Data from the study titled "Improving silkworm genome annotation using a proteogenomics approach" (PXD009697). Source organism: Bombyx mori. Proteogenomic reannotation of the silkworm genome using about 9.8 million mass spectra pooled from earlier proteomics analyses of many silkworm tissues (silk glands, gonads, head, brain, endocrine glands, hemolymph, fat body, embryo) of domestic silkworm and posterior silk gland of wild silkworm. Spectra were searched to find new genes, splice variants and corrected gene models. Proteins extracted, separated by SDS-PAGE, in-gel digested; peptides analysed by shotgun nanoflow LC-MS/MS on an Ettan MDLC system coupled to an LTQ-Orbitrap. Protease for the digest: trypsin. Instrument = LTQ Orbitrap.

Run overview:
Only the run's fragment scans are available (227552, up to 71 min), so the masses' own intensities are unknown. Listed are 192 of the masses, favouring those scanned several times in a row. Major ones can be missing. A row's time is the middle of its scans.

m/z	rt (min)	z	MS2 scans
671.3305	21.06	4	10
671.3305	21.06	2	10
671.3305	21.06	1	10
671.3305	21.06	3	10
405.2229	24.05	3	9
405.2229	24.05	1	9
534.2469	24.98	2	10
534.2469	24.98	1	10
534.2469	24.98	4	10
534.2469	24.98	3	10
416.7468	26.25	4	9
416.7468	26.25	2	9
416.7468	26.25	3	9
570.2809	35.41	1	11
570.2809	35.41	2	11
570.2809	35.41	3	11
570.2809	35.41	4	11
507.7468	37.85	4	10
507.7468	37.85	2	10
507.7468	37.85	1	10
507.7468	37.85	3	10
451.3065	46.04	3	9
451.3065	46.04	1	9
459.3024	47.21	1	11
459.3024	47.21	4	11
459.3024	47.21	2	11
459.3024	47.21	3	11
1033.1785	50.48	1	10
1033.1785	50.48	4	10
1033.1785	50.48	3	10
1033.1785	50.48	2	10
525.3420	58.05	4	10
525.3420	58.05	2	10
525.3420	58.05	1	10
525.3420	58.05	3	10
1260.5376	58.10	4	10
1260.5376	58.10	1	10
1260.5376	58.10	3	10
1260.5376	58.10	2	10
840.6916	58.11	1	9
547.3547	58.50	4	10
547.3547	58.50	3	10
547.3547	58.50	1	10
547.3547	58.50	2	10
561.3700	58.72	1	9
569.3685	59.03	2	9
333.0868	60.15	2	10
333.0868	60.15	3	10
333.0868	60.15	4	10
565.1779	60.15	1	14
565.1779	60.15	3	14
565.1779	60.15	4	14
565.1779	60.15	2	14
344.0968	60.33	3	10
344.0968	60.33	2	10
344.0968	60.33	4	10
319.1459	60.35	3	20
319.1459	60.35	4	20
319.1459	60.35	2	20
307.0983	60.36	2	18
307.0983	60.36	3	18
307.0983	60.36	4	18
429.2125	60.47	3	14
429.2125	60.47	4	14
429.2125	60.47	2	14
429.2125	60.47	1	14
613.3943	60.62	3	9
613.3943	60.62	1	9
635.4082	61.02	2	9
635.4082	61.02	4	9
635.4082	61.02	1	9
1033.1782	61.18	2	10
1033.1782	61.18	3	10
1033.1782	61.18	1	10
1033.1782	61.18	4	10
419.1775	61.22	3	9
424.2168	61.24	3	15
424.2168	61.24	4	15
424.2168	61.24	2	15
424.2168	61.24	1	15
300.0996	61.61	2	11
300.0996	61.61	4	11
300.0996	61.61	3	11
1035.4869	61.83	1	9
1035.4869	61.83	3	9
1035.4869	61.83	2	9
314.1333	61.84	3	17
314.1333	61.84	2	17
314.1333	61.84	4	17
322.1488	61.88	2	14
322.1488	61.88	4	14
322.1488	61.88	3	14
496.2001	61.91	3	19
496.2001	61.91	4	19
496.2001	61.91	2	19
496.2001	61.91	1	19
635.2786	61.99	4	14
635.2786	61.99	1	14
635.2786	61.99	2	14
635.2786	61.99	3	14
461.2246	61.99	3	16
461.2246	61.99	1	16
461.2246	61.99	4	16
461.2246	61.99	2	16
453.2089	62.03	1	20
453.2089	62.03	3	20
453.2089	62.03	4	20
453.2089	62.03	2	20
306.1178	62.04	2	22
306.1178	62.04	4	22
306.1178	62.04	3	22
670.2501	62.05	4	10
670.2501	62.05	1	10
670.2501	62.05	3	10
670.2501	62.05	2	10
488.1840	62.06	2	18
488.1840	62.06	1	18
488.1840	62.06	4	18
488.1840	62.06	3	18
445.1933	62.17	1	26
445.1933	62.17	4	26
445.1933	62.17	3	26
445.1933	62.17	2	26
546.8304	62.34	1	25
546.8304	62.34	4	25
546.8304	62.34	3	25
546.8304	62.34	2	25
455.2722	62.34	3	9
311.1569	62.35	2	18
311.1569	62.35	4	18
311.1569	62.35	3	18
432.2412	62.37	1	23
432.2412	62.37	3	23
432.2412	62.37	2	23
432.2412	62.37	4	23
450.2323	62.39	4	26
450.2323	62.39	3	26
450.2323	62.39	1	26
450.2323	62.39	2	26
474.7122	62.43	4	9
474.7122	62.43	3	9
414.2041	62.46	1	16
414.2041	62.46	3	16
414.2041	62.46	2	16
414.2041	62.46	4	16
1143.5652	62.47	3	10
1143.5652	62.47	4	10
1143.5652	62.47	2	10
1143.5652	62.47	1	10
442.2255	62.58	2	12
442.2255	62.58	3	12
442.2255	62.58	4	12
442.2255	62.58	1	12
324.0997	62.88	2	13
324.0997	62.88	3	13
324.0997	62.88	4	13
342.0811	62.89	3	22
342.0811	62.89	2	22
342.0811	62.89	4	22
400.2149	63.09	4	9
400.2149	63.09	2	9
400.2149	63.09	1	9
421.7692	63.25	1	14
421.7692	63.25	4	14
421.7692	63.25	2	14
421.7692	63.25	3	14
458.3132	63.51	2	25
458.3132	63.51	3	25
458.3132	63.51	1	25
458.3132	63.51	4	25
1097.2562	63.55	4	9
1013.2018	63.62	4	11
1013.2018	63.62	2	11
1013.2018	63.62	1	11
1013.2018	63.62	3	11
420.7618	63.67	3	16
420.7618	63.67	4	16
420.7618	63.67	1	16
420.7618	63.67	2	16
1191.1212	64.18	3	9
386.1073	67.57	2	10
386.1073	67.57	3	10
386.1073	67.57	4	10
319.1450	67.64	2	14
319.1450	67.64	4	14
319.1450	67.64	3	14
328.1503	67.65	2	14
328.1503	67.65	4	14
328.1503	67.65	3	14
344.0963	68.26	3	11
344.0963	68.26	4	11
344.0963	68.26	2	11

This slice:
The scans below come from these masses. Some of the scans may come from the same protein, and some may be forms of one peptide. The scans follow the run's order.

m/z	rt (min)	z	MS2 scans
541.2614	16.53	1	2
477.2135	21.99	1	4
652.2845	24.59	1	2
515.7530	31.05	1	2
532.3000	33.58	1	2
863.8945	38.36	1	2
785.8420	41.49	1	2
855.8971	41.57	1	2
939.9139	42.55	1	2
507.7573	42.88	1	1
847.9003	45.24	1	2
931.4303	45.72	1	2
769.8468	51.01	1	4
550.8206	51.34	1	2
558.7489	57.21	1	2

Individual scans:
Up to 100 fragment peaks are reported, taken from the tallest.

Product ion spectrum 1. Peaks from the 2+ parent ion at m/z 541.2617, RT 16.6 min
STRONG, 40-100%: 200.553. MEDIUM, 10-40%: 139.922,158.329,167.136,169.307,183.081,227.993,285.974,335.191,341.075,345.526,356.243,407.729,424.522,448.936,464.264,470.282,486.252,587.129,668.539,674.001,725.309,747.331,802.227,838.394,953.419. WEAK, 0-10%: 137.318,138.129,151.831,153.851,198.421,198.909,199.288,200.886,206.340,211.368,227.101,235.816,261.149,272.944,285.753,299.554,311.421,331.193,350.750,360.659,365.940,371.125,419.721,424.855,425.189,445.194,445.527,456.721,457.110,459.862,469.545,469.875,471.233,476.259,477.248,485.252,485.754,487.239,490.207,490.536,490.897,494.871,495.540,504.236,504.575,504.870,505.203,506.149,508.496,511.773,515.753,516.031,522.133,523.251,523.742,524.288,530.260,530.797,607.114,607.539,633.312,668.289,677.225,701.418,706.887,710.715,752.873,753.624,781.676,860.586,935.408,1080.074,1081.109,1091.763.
Peptide: KDLGMSN[+0.9840]TSK (prob. 80%); else none of these (prob. 20%)
Peak annotations: b2-NH3 = 227.101, y3 = 335.191, y6 = 668.289, y7 = 725.309, b7 = 747.331, y8 = 838.394, b9 = 935.408, y9 = 953.419

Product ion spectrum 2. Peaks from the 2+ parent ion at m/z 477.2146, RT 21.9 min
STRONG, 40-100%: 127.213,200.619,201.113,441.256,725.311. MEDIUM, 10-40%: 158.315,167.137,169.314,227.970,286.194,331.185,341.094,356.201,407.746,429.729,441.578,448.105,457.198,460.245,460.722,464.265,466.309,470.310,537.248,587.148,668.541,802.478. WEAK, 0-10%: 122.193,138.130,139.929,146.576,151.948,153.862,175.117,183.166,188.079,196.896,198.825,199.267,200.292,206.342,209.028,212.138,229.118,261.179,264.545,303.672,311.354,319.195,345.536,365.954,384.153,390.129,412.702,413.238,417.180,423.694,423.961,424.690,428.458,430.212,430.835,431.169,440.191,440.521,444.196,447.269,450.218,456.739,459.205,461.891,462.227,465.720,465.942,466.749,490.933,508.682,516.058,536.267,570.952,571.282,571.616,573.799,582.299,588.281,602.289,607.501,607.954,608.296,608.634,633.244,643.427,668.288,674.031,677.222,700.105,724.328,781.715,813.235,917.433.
Peptide: DLGMSN[+0.9840]TSK (prob. 35%); else none of these (prob. 65%)
Peak annotations: b2 = 229.118, b4 = 417.180, y4 = 450.218, y5 = 537.248, y6 = 668.288, y7 = 725.311

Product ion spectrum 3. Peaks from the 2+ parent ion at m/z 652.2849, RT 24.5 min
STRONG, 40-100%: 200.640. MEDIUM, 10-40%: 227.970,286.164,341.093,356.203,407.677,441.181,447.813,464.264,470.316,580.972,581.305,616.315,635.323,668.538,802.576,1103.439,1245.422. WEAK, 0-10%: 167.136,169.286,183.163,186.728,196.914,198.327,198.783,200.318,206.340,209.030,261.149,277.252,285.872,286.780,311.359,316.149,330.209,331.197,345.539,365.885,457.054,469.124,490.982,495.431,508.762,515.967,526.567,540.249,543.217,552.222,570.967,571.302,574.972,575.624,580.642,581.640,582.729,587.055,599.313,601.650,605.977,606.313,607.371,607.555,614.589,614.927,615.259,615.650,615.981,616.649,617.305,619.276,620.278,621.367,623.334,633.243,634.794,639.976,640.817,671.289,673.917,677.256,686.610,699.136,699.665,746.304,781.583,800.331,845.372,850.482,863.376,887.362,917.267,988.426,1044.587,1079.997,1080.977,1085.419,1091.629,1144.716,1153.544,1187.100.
Peptide: TVDTSEMVM[+15.9949]M[+15.9949]K (prob. 90%)
Peak annotations: b3 = 316.149, y3 = 441.181, y4 = 540.249, y9-H2O^2 = 543.217, y9^2 = 552.222, b6-H2O = 615.259, p-CH4SO^2 = 620.278, y5 = 671.289, b7-H2O = 746.304, y6 = 800.331, b8-H2O = 845.372, b8 = 863.376, y7 = 887.362, y9-H2O = 1085.419, y9 = 1103.439

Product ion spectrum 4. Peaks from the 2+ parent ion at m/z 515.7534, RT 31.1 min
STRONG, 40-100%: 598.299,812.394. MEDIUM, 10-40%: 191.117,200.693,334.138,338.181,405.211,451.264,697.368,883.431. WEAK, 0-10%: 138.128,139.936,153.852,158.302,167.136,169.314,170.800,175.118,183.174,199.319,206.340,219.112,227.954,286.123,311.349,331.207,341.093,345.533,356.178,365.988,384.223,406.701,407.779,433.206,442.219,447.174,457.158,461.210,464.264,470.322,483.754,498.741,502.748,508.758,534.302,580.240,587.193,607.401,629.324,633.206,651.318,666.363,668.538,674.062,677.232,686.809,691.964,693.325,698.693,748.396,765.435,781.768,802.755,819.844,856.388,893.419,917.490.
Peptide: FADVM[+15.9949]IYR (prob. 99%)
Peak annotations: y1 = 175.118, a2 = 191.117, b2 = 219.112, b3 = 334.138, y2 = 338.181, a4 = 405.211, y6^2 = 406.701, b4 = 433.206, y7^2 = 442.219, y3 = 451.264, p-CH4SO^2 = 483.754, y4-CH4SO = 534.302, b5 = 580.240, y4 = 598.299, b6-CH4SO = 629.324, b6 = 693.325, y5 = 697.368, y6-CH4SO = 748.396, y6 = 812.394, b7 = 856.388, y7 = 883.431

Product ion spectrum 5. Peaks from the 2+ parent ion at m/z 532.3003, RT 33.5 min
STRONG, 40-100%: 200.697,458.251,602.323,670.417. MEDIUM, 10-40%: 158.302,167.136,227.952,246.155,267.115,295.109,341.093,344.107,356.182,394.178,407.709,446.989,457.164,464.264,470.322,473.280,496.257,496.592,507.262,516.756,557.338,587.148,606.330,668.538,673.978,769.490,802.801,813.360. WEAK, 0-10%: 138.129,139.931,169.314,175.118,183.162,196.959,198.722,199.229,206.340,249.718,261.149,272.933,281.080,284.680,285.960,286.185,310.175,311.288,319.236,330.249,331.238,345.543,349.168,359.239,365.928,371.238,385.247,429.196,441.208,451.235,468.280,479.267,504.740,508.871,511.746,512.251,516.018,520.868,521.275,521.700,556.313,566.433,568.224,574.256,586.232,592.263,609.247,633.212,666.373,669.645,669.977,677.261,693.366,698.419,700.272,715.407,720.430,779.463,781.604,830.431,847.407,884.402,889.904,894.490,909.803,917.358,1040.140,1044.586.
Peptide: MYVIVSPVR (prob. 98%)
Peak annotations: y1 = 175.118, a2 = 267.115, b2 = 295.109, y3 = 371.238, y7^2 = 385.247, b3 = 394.178, a4 = 479.267, b4 = 507.262, y5 = 557.338, b5 = 606.330, y6 = 670.417, b6 = 693.366, y7 = 769.490

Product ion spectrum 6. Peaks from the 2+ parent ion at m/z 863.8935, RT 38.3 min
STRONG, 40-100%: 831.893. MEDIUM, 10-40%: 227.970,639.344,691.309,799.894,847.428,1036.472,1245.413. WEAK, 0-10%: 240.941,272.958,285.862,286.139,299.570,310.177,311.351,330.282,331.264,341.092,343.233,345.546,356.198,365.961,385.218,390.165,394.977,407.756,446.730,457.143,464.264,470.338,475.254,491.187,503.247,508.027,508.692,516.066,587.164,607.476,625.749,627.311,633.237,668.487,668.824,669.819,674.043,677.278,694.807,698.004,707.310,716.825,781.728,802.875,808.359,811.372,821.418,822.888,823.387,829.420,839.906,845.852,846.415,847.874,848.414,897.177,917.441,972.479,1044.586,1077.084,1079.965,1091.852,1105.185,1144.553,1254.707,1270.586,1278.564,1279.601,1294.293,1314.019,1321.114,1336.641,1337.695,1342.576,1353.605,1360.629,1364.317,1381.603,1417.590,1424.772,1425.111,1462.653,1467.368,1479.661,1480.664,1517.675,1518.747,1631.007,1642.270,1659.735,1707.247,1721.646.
Peptide: RLDM[+15.9949]FELDSFM[+15.9949]YK (prob. 90%)
Peak annotations: y2 = 310.177, b3 = 385.218, y5-CH4SO = 627.311, y5 = 691.309, b6 = 808.359, p-CH4SO^2 = 831.893, b8-CH4SO = 972.479, b8 = 1036.472, b10 = 1270.586, y10-CH4SO = 1278.564, y10 = 1342.576, b11-CH4SO = 1353.605, b11 = 1417.590

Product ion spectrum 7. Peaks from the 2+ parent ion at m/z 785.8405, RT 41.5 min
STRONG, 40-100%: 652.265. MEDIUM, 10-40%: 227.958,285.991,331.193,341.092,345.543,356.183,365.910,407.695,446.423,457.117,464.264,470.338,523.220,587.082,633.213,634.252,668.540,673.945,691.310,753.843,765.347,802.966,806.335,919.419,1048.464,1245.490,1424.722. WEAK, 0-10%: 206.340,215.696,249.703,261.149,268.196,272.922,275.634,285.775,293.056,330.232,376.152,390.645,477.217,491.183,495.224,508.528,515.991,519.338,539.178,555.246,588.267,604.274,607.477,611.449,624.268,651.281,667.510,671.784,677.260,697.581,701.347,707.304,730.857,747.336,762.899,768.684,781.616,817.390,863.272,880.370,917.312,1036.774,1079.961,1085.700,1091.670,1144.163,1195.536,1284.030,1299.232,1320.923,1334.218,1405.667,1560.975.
Against scan 6, this peptide measures about 156.11 Da lighter. Recurring here: that scan's y5. Shifted by that mass: that scan's b6 to 652.265 (b5 here), b8 to 880.370 (b7 here).
Peptide: LDM[+15.9949]FELDSFM[+15.9949]YK (prob. 99%)
Peak annotations: b3 = 376.152, a4 = 495.224, b4 = 523.220, DM[+15.9949]FE internal = 539.178, b5-CH4SO = 588.267, y4 = 604.274, a5 = 624.268, b5-H2O = 634.252, b5 = 652.265, y10^2 = 671.784, y5 = 691.310, b6-CH4SO = 701.347, b6-H2O = 747.336, p-CH4SO^2 = 753.843, b6 = 765.347, y6 = 806.335, b7 = 880.370, y7 = 919.419, y8 = 1048.464, y9 = 1195.536

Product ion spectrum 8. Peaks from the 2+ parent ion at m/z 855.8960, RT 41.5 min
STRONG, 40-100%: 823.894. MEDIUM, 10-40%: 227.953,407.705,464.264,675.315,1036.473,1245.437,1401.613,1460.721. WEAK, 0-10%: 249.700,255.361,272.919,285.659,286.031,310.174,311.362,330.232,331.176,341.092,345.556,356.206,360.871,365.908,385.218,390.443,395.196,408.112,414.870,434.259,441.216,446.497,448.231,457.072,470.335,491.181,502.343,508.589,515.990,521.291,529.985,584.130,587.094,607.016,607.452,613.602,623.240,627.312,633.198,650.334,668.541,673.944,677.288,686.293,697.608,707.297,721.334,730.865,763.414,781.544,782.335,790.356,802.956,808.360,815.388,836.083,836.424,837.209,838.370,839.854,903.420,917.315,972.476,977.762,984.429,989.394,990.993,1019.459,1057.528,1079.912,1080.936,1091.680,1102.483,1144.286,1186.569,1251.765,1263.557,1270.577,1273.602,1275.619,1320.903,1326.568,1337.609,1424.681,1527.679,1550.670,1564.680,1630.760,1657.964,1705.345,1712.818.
Relative to scan 6, this peptide measures about 16.00 Da lighter. The peaks in common include scan 6's b3, b6, b8, b10 and y2. Moved by the same mass: scan 6's b11 to 1401.613, y5 to 675.315, y10 to 1326.568.
Peptide: RLDM[+15.9949]FELDSFMYK (prob. 90%)
Peak annotations: y2 = 310.174, b3 = 385.218, y3 = 441.216, y5 = 675.315, b6 = 808.360, p-CH4SO^2 = 823.894, y7 = 903.420, b8-CH4SO = 972.476, b8-NH3 = 1019.459, b8 = 1036.473, b10 = 1270.577, y10 = 1326.568, b11-CH4SO = 1337.609, b11 = 1401.613, b12 = 1564.680

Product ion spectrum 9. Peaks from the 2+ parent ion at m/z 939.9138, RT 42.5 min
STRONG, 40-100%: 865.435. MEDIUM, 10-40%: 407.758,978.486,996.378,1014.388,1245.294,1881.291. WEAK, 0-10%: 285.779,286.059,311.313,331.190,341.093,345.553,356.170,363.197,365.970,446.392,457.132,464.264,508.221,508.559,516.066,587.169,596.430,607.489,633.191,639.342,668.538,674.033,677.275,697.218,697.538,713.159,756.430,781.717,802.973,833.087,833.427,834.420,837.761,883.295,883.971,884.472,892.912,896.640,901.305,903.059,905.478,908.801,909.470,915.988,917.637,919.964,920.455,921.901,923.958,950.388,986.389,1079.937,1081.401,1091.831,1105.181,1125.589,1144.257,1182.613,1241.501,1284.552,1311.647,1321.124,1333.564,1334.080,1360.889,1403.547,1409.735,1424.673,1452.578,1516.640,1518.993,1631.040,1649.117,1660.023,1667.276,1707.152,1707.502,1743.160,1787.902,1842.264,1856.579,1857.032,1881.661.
Peptide: SSMDM[+15.9949]Q[+0.9840]GFIPEYLSTR (prob. 75%); else SSM[+15.9949]DMQ[+0.9840]GFIPEYLSTR (prob. 20%)
The doubt is over which residue is modified.
Peak annotations for the first candidate: y3 = 363.197, y5 = 639.342, b6 = 697.218, y7 = 865.435, b8-H2O = 883.295, b8 = 901.305, b9-CH4SO = 950.388, a9 = 986.389, b9-H2O = 996.378, b9 = 1014.388, y9 = 1125.589, y10 = 1182.613, y11 = 1311.647, b12 = 1403.547, b13 = 1516.640

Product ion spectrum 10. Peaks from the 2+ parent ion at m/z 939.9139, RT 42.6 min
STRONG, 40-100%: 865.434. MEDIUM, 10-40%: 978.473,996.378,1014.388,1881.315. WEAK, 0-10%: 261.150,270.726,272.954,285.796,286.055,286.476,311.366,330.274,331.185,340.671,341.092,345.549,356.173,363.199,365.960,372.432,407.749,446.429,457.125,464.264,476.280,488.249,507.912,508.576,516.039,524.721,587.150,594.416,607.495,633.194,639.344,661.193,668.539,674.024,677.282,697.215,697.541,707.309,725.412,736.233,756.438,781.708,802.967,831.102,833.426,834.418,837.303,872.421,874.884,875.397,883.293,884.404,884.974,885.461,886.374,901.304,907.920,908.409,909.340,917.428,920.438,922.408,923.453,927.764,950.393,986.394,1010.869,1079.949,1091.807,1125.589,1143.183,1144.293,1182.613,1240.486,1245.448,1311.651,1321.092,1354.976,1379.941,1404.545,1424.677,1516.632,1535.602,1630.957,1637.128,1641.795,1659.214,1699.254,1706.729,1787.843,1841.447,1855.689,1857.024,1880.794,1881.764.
Peptide: SSMDM[+15.9949]Q[+0.9840]GFIPEYLSTR (prob. 80%); else SSM[+15.9949]DMQ[+0.9840]GFIPEYLSTR (prob. 20%)
The doubt is over which residue is modified.
Peak annotations for the first candidate: y3 = 363.199, y4 = 476.280, y5 = 639.344, b6 = 697.215, b7-H2O = 736.233, b8-CH4SO = 837.303, y7 = 865.434, b8-H2O = 883.293, b8 = 901.304, p-CH4SO^2 = 907.920, b9-CH4SO = 950.393, a9 = 986.394, b9-H2O = 996.378, b9 = 1014.388, y9 = 1125.589, y10 = 1182.613, b11 = 1240.486, y11 = 1311.651, b13 = 1516.632

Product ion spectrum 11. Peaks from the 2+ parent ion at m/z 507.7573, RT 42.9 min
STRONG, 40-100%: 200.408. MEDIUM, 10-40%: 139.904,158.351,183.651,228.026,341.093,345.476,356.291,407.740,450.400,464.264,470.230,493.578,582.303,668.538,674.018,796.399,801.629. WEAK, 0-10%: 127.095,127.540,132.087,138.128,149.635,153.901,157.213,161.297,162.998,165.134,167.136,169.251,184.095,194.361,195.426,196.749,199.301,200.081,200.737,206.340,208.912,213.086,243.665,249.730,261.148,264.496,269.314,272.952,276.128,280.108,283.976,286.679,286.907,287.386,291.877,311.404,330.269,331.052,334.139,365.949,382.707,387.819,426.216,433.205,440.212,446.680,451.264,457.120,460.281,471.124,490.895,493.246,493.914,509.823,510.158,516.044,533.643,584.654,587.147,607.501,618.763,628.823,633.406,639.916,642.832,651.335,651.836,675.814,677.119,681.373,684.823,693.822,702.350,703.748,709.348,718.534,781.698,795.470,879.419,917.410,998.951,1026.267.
Compared with scan 4, this peptide measures about 15.99 Da lighter. Shared peaks include scan 4's b3, b4 and y3. Moved by the same mass: that scan's y4 to 582.303, y5 to 681.373, y6 to 796.399.
Peptide: FADVMIYR (prob. 90%)
Peak annotations: b3 = 334.139, b4 = 433.205, y3 = 451.264, y4 = 582.303, y5 = 681.373, y6 = 796.399

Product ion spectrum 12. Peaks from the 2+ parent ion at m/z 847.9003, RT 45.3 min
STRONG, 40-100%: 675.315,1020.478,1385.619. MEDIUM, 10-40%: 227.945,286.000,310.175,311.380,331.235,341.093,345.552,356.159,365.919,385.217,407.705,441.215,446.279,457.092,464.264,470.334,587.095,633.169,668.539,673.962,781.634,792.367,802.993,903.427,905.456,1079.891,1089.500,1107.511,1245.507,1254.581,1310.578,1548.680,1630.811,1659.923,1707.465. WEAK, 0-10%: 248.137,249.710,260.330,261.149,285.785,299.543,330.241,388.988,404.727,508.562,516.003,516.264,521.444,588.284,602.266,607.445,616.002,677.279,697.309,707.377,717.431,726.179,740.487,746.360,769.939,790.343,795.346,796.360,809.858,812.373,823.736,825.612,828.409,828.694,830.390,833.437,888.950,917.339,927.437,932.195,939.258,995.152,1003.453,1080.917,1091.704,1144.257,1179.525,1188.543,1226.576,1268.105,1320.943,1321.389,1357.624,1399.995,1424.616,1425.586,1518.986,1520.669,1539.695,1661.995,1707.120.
Compared with scan 8, the neutral mass is about 15.99 Da lighter. Shared peaks include that scan's b3, y2, y3, y5 and y7. Moved by the same mass: scan 8's b6 to 792.367, b8 to 1020.478, b10 to 1254.581, b11 to 1385.619, b12 to 1548.680.
Peptide: RLDMFELDSFMYK (prob. 99%)
Peak annotations: y2 = 310.175, b3 = 385.217, y3 = 441.215, b4 = 516.264, y4 = 588.284, y5 = 675.315, y6 = 790.343, b6 = 792.367, y7 = 903.427, b7 = 905.456, b8-NH3 = 1003.453, b8 = 1020.478, b9-H2O = 1089.500, b9 = 1107.511, y9 = 1179.525, a10 = 1226.576, b10 = 1254.581, y10 = 1310.578, a11 = 1357.624, b11 = 1385.619, y12-H2O = 1520.669, b12 = 1548.680

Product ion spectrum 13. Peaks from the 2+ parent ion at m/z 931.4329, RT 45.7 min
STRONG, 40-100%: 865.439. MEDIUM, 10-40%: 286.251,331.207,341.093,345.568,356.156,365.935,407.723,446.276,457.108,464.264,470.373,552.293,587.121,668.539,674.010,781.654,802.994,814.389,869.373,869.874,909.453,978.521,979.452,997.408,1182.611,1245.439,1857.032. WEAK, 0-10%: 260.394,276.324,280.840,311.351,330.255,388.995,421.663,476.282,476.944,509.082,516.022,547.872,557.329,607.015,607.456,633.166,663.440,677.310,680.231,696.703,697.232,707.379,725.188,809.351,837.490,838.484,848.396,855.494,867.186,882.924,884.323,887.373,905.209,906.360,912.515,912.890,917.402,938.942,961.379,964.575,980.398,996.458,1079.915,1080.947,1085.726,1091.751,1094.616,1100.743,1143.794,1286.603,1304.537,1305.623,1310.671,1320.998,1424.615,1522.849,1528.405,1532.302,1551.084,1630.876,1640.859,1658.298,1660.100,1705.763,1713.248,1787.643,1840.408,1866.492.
Peptide: SSMDMQGFIPEYLSTR (prob. 65%); else none of these (prob. 35%)
Peak annotations: y4 = 476.282, b6 = 680.231, y7 = 865.439, b8 = 884.323, y8 = 978.521, b9 = 997.408, y10 = 1182.611, y11 = 1310.671

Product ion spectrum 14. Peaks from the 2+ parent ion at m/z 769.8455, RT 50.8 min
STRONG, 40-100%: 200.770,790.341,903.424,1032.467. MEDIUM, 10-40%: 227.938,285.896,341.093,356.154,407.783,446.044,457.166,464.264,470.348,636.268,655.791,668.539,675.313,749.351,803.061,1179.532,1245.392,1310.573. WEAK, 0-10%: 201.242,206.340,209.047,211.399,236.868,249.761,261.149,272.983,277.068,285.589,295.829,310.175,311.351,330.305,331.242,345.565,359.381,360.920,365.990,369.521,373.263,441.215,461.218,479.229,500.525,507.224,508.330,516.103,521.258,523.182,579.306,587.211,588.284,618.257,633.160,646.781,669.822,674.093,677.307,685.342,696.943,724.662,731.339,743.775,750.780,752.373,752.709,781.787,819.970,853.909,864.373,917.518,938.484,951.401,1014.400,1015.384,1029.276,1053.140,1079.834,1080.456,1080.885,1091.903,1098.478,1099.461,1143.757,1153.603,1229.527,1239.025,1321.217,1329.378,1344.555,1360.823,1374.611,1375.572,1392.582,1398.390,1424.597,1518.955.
Compared with scan 12, this peptide measures about 156.11 Da lighter. Shared peaks include scan 12's y2, y3, y4, y5, y6, y7, y9 and y10. Shifted by that mass: scan 12's b6 to 636.268 (b5 here), b7 to 749.351 (b6 here), b8 to 864.373 (b7 here), b9 to 951.401 (b8 here), b10 to 1098.478 (b9 here).
Peptide: LDMFELDSFMYK (prob. 99%)
Peak annotations: y2 = 310.175, y3 = 441.215, a4 = 479.229, b4 = 507.224, DMFE internal = 523.182, y4 = 588.284, b5-H2O = 618.257, b5 = 636.268, y10-H2O^2 = 646.781, y10^2 = 655.791, y5 = 675.313, b6-H2O = 731.339, b6 = 749.351, y6 = 790.341, b7 = 864.373, y7 = 903.424, b8 = 951.401, y8 = 1032.467, b9 = 1098.478, y9 = 1179.532, b10 = 1229.527, y10 = 1310.573, b11 = 1392.582

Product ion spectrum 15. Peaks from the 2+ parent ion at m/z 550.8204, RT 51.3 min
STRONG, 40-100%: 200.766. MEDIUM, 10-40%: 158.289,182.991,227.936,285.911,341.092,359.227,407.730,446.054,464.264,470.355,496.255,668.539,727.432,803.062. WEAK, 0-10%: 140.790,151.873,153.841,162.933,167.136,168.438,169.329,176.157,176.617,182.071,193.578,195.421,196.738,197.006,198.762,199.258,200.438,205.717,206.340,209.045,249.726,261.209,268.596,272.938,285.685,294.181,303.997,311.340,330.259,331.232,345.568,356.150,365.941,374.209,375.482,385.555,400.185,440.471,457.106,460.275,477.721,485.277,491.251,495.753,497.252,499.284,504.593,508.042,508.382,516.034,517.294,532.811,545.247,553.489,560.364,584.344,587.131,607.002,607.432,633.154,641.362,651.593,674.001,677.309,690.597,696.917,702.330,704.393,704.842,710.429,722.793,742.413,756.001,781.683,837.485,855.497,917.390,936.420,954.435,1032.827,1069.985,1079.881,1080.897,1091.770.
Peptide: LM[+15.9949]LPLGTIGGL (prob. 65%); else none of these (prob. 35%)
Peak annotations: y4 = 359.227, b3 = 374.209, y5 = 460.275, y6-H2O = 499.284, y6 = 517.294, b5 = 584.344, b6 = 641.362, y8 = 727.432, b7 = 742.413, b8-H2O = 837.485, b8 = 855.497

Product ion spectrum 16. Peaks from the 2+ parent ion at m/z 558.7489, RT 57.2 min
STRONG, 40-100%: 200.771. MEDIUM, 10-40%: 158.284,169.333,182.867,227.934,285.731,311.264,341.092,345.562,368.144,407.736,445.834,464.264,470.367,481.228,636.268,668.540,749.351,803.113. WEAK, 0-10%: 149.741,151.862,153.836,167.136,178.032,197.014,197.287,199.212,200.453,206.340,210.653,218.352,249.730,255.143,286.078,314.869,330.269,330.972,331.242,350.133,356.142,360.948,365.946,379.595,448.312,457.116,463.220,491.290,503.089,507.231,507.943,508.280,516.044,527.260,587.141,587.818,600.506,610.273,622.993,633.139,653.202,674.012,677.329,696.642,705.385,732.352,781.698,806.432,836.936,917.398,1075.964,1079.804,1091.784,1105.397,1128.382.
Peptide: LDMFELDSF (prob. 30%); else none of these (prob. 70%)
Peak annotations: y3-H2O = 350.133, y3 = 368.144, y4-H2O = 463.220, y4 = 481.228, b4 = 507.231, y5 = 610.273, b5 = 636.268, b6 = 749.351

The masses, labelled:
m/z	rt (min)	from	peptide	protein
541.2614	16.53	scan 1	KDLGMSN[+0.9840]TSK (uncertain)	SP1, if the peptide is right
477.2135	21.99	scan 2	DLGMSN[+0.9840]TSK (only a guess)	SP1, if the peptide is right
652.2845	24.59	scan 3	TVDTSEMVM[+15.9949]M[+15.9949]K	SP1
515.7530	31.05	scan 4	FADVM[+15.9949]IYR	SP1
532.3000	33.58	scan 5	MYVIVSPVR	SP1
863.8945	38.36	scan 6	RLDM[+15.9949]FELDSFM[+15.9949]YK	SP1
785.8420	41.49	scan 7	LDM[+15.9949]FELDSFM[+15.9949]YK	SP1
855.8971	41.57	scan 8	RLDM[+15.9949]FELDSFMYK	SP1
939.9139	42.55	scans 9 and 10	SSMDM[+15.9949]Q[+0.9840]GFIPEYLSTR (site uncertain)	SP1
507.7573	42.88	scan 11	FADVMIYR	SP1
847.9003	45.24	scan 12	RLDMFELDSFMYK	SP1
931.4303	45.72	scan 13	SSMDMQGFIPEYLSTR (uncertain)	SP1, if the peptide is right
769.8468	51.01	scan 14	LDMFELDSFMYK	SP1
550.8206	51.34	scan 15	LM[+15.9949]LPLGTIGGL (uncertain)	SP1, if the peptide is right
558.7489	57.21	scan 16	LDMFELDSF (only a guess)	SP1, if the peptide is right

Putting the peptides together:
- Scans 3, 4, 5, 6, 7, 8, 9, 10, 11, 12 and 14: 6 peptides of Sex-specific storage-protein 1 (SP1, P09179). These scans cover residues 550-562, 573-588, 634-642, 692-699 and 710-720 of its 747 residues. Scans 1, 2, 13, 15 and 16 may belong here too.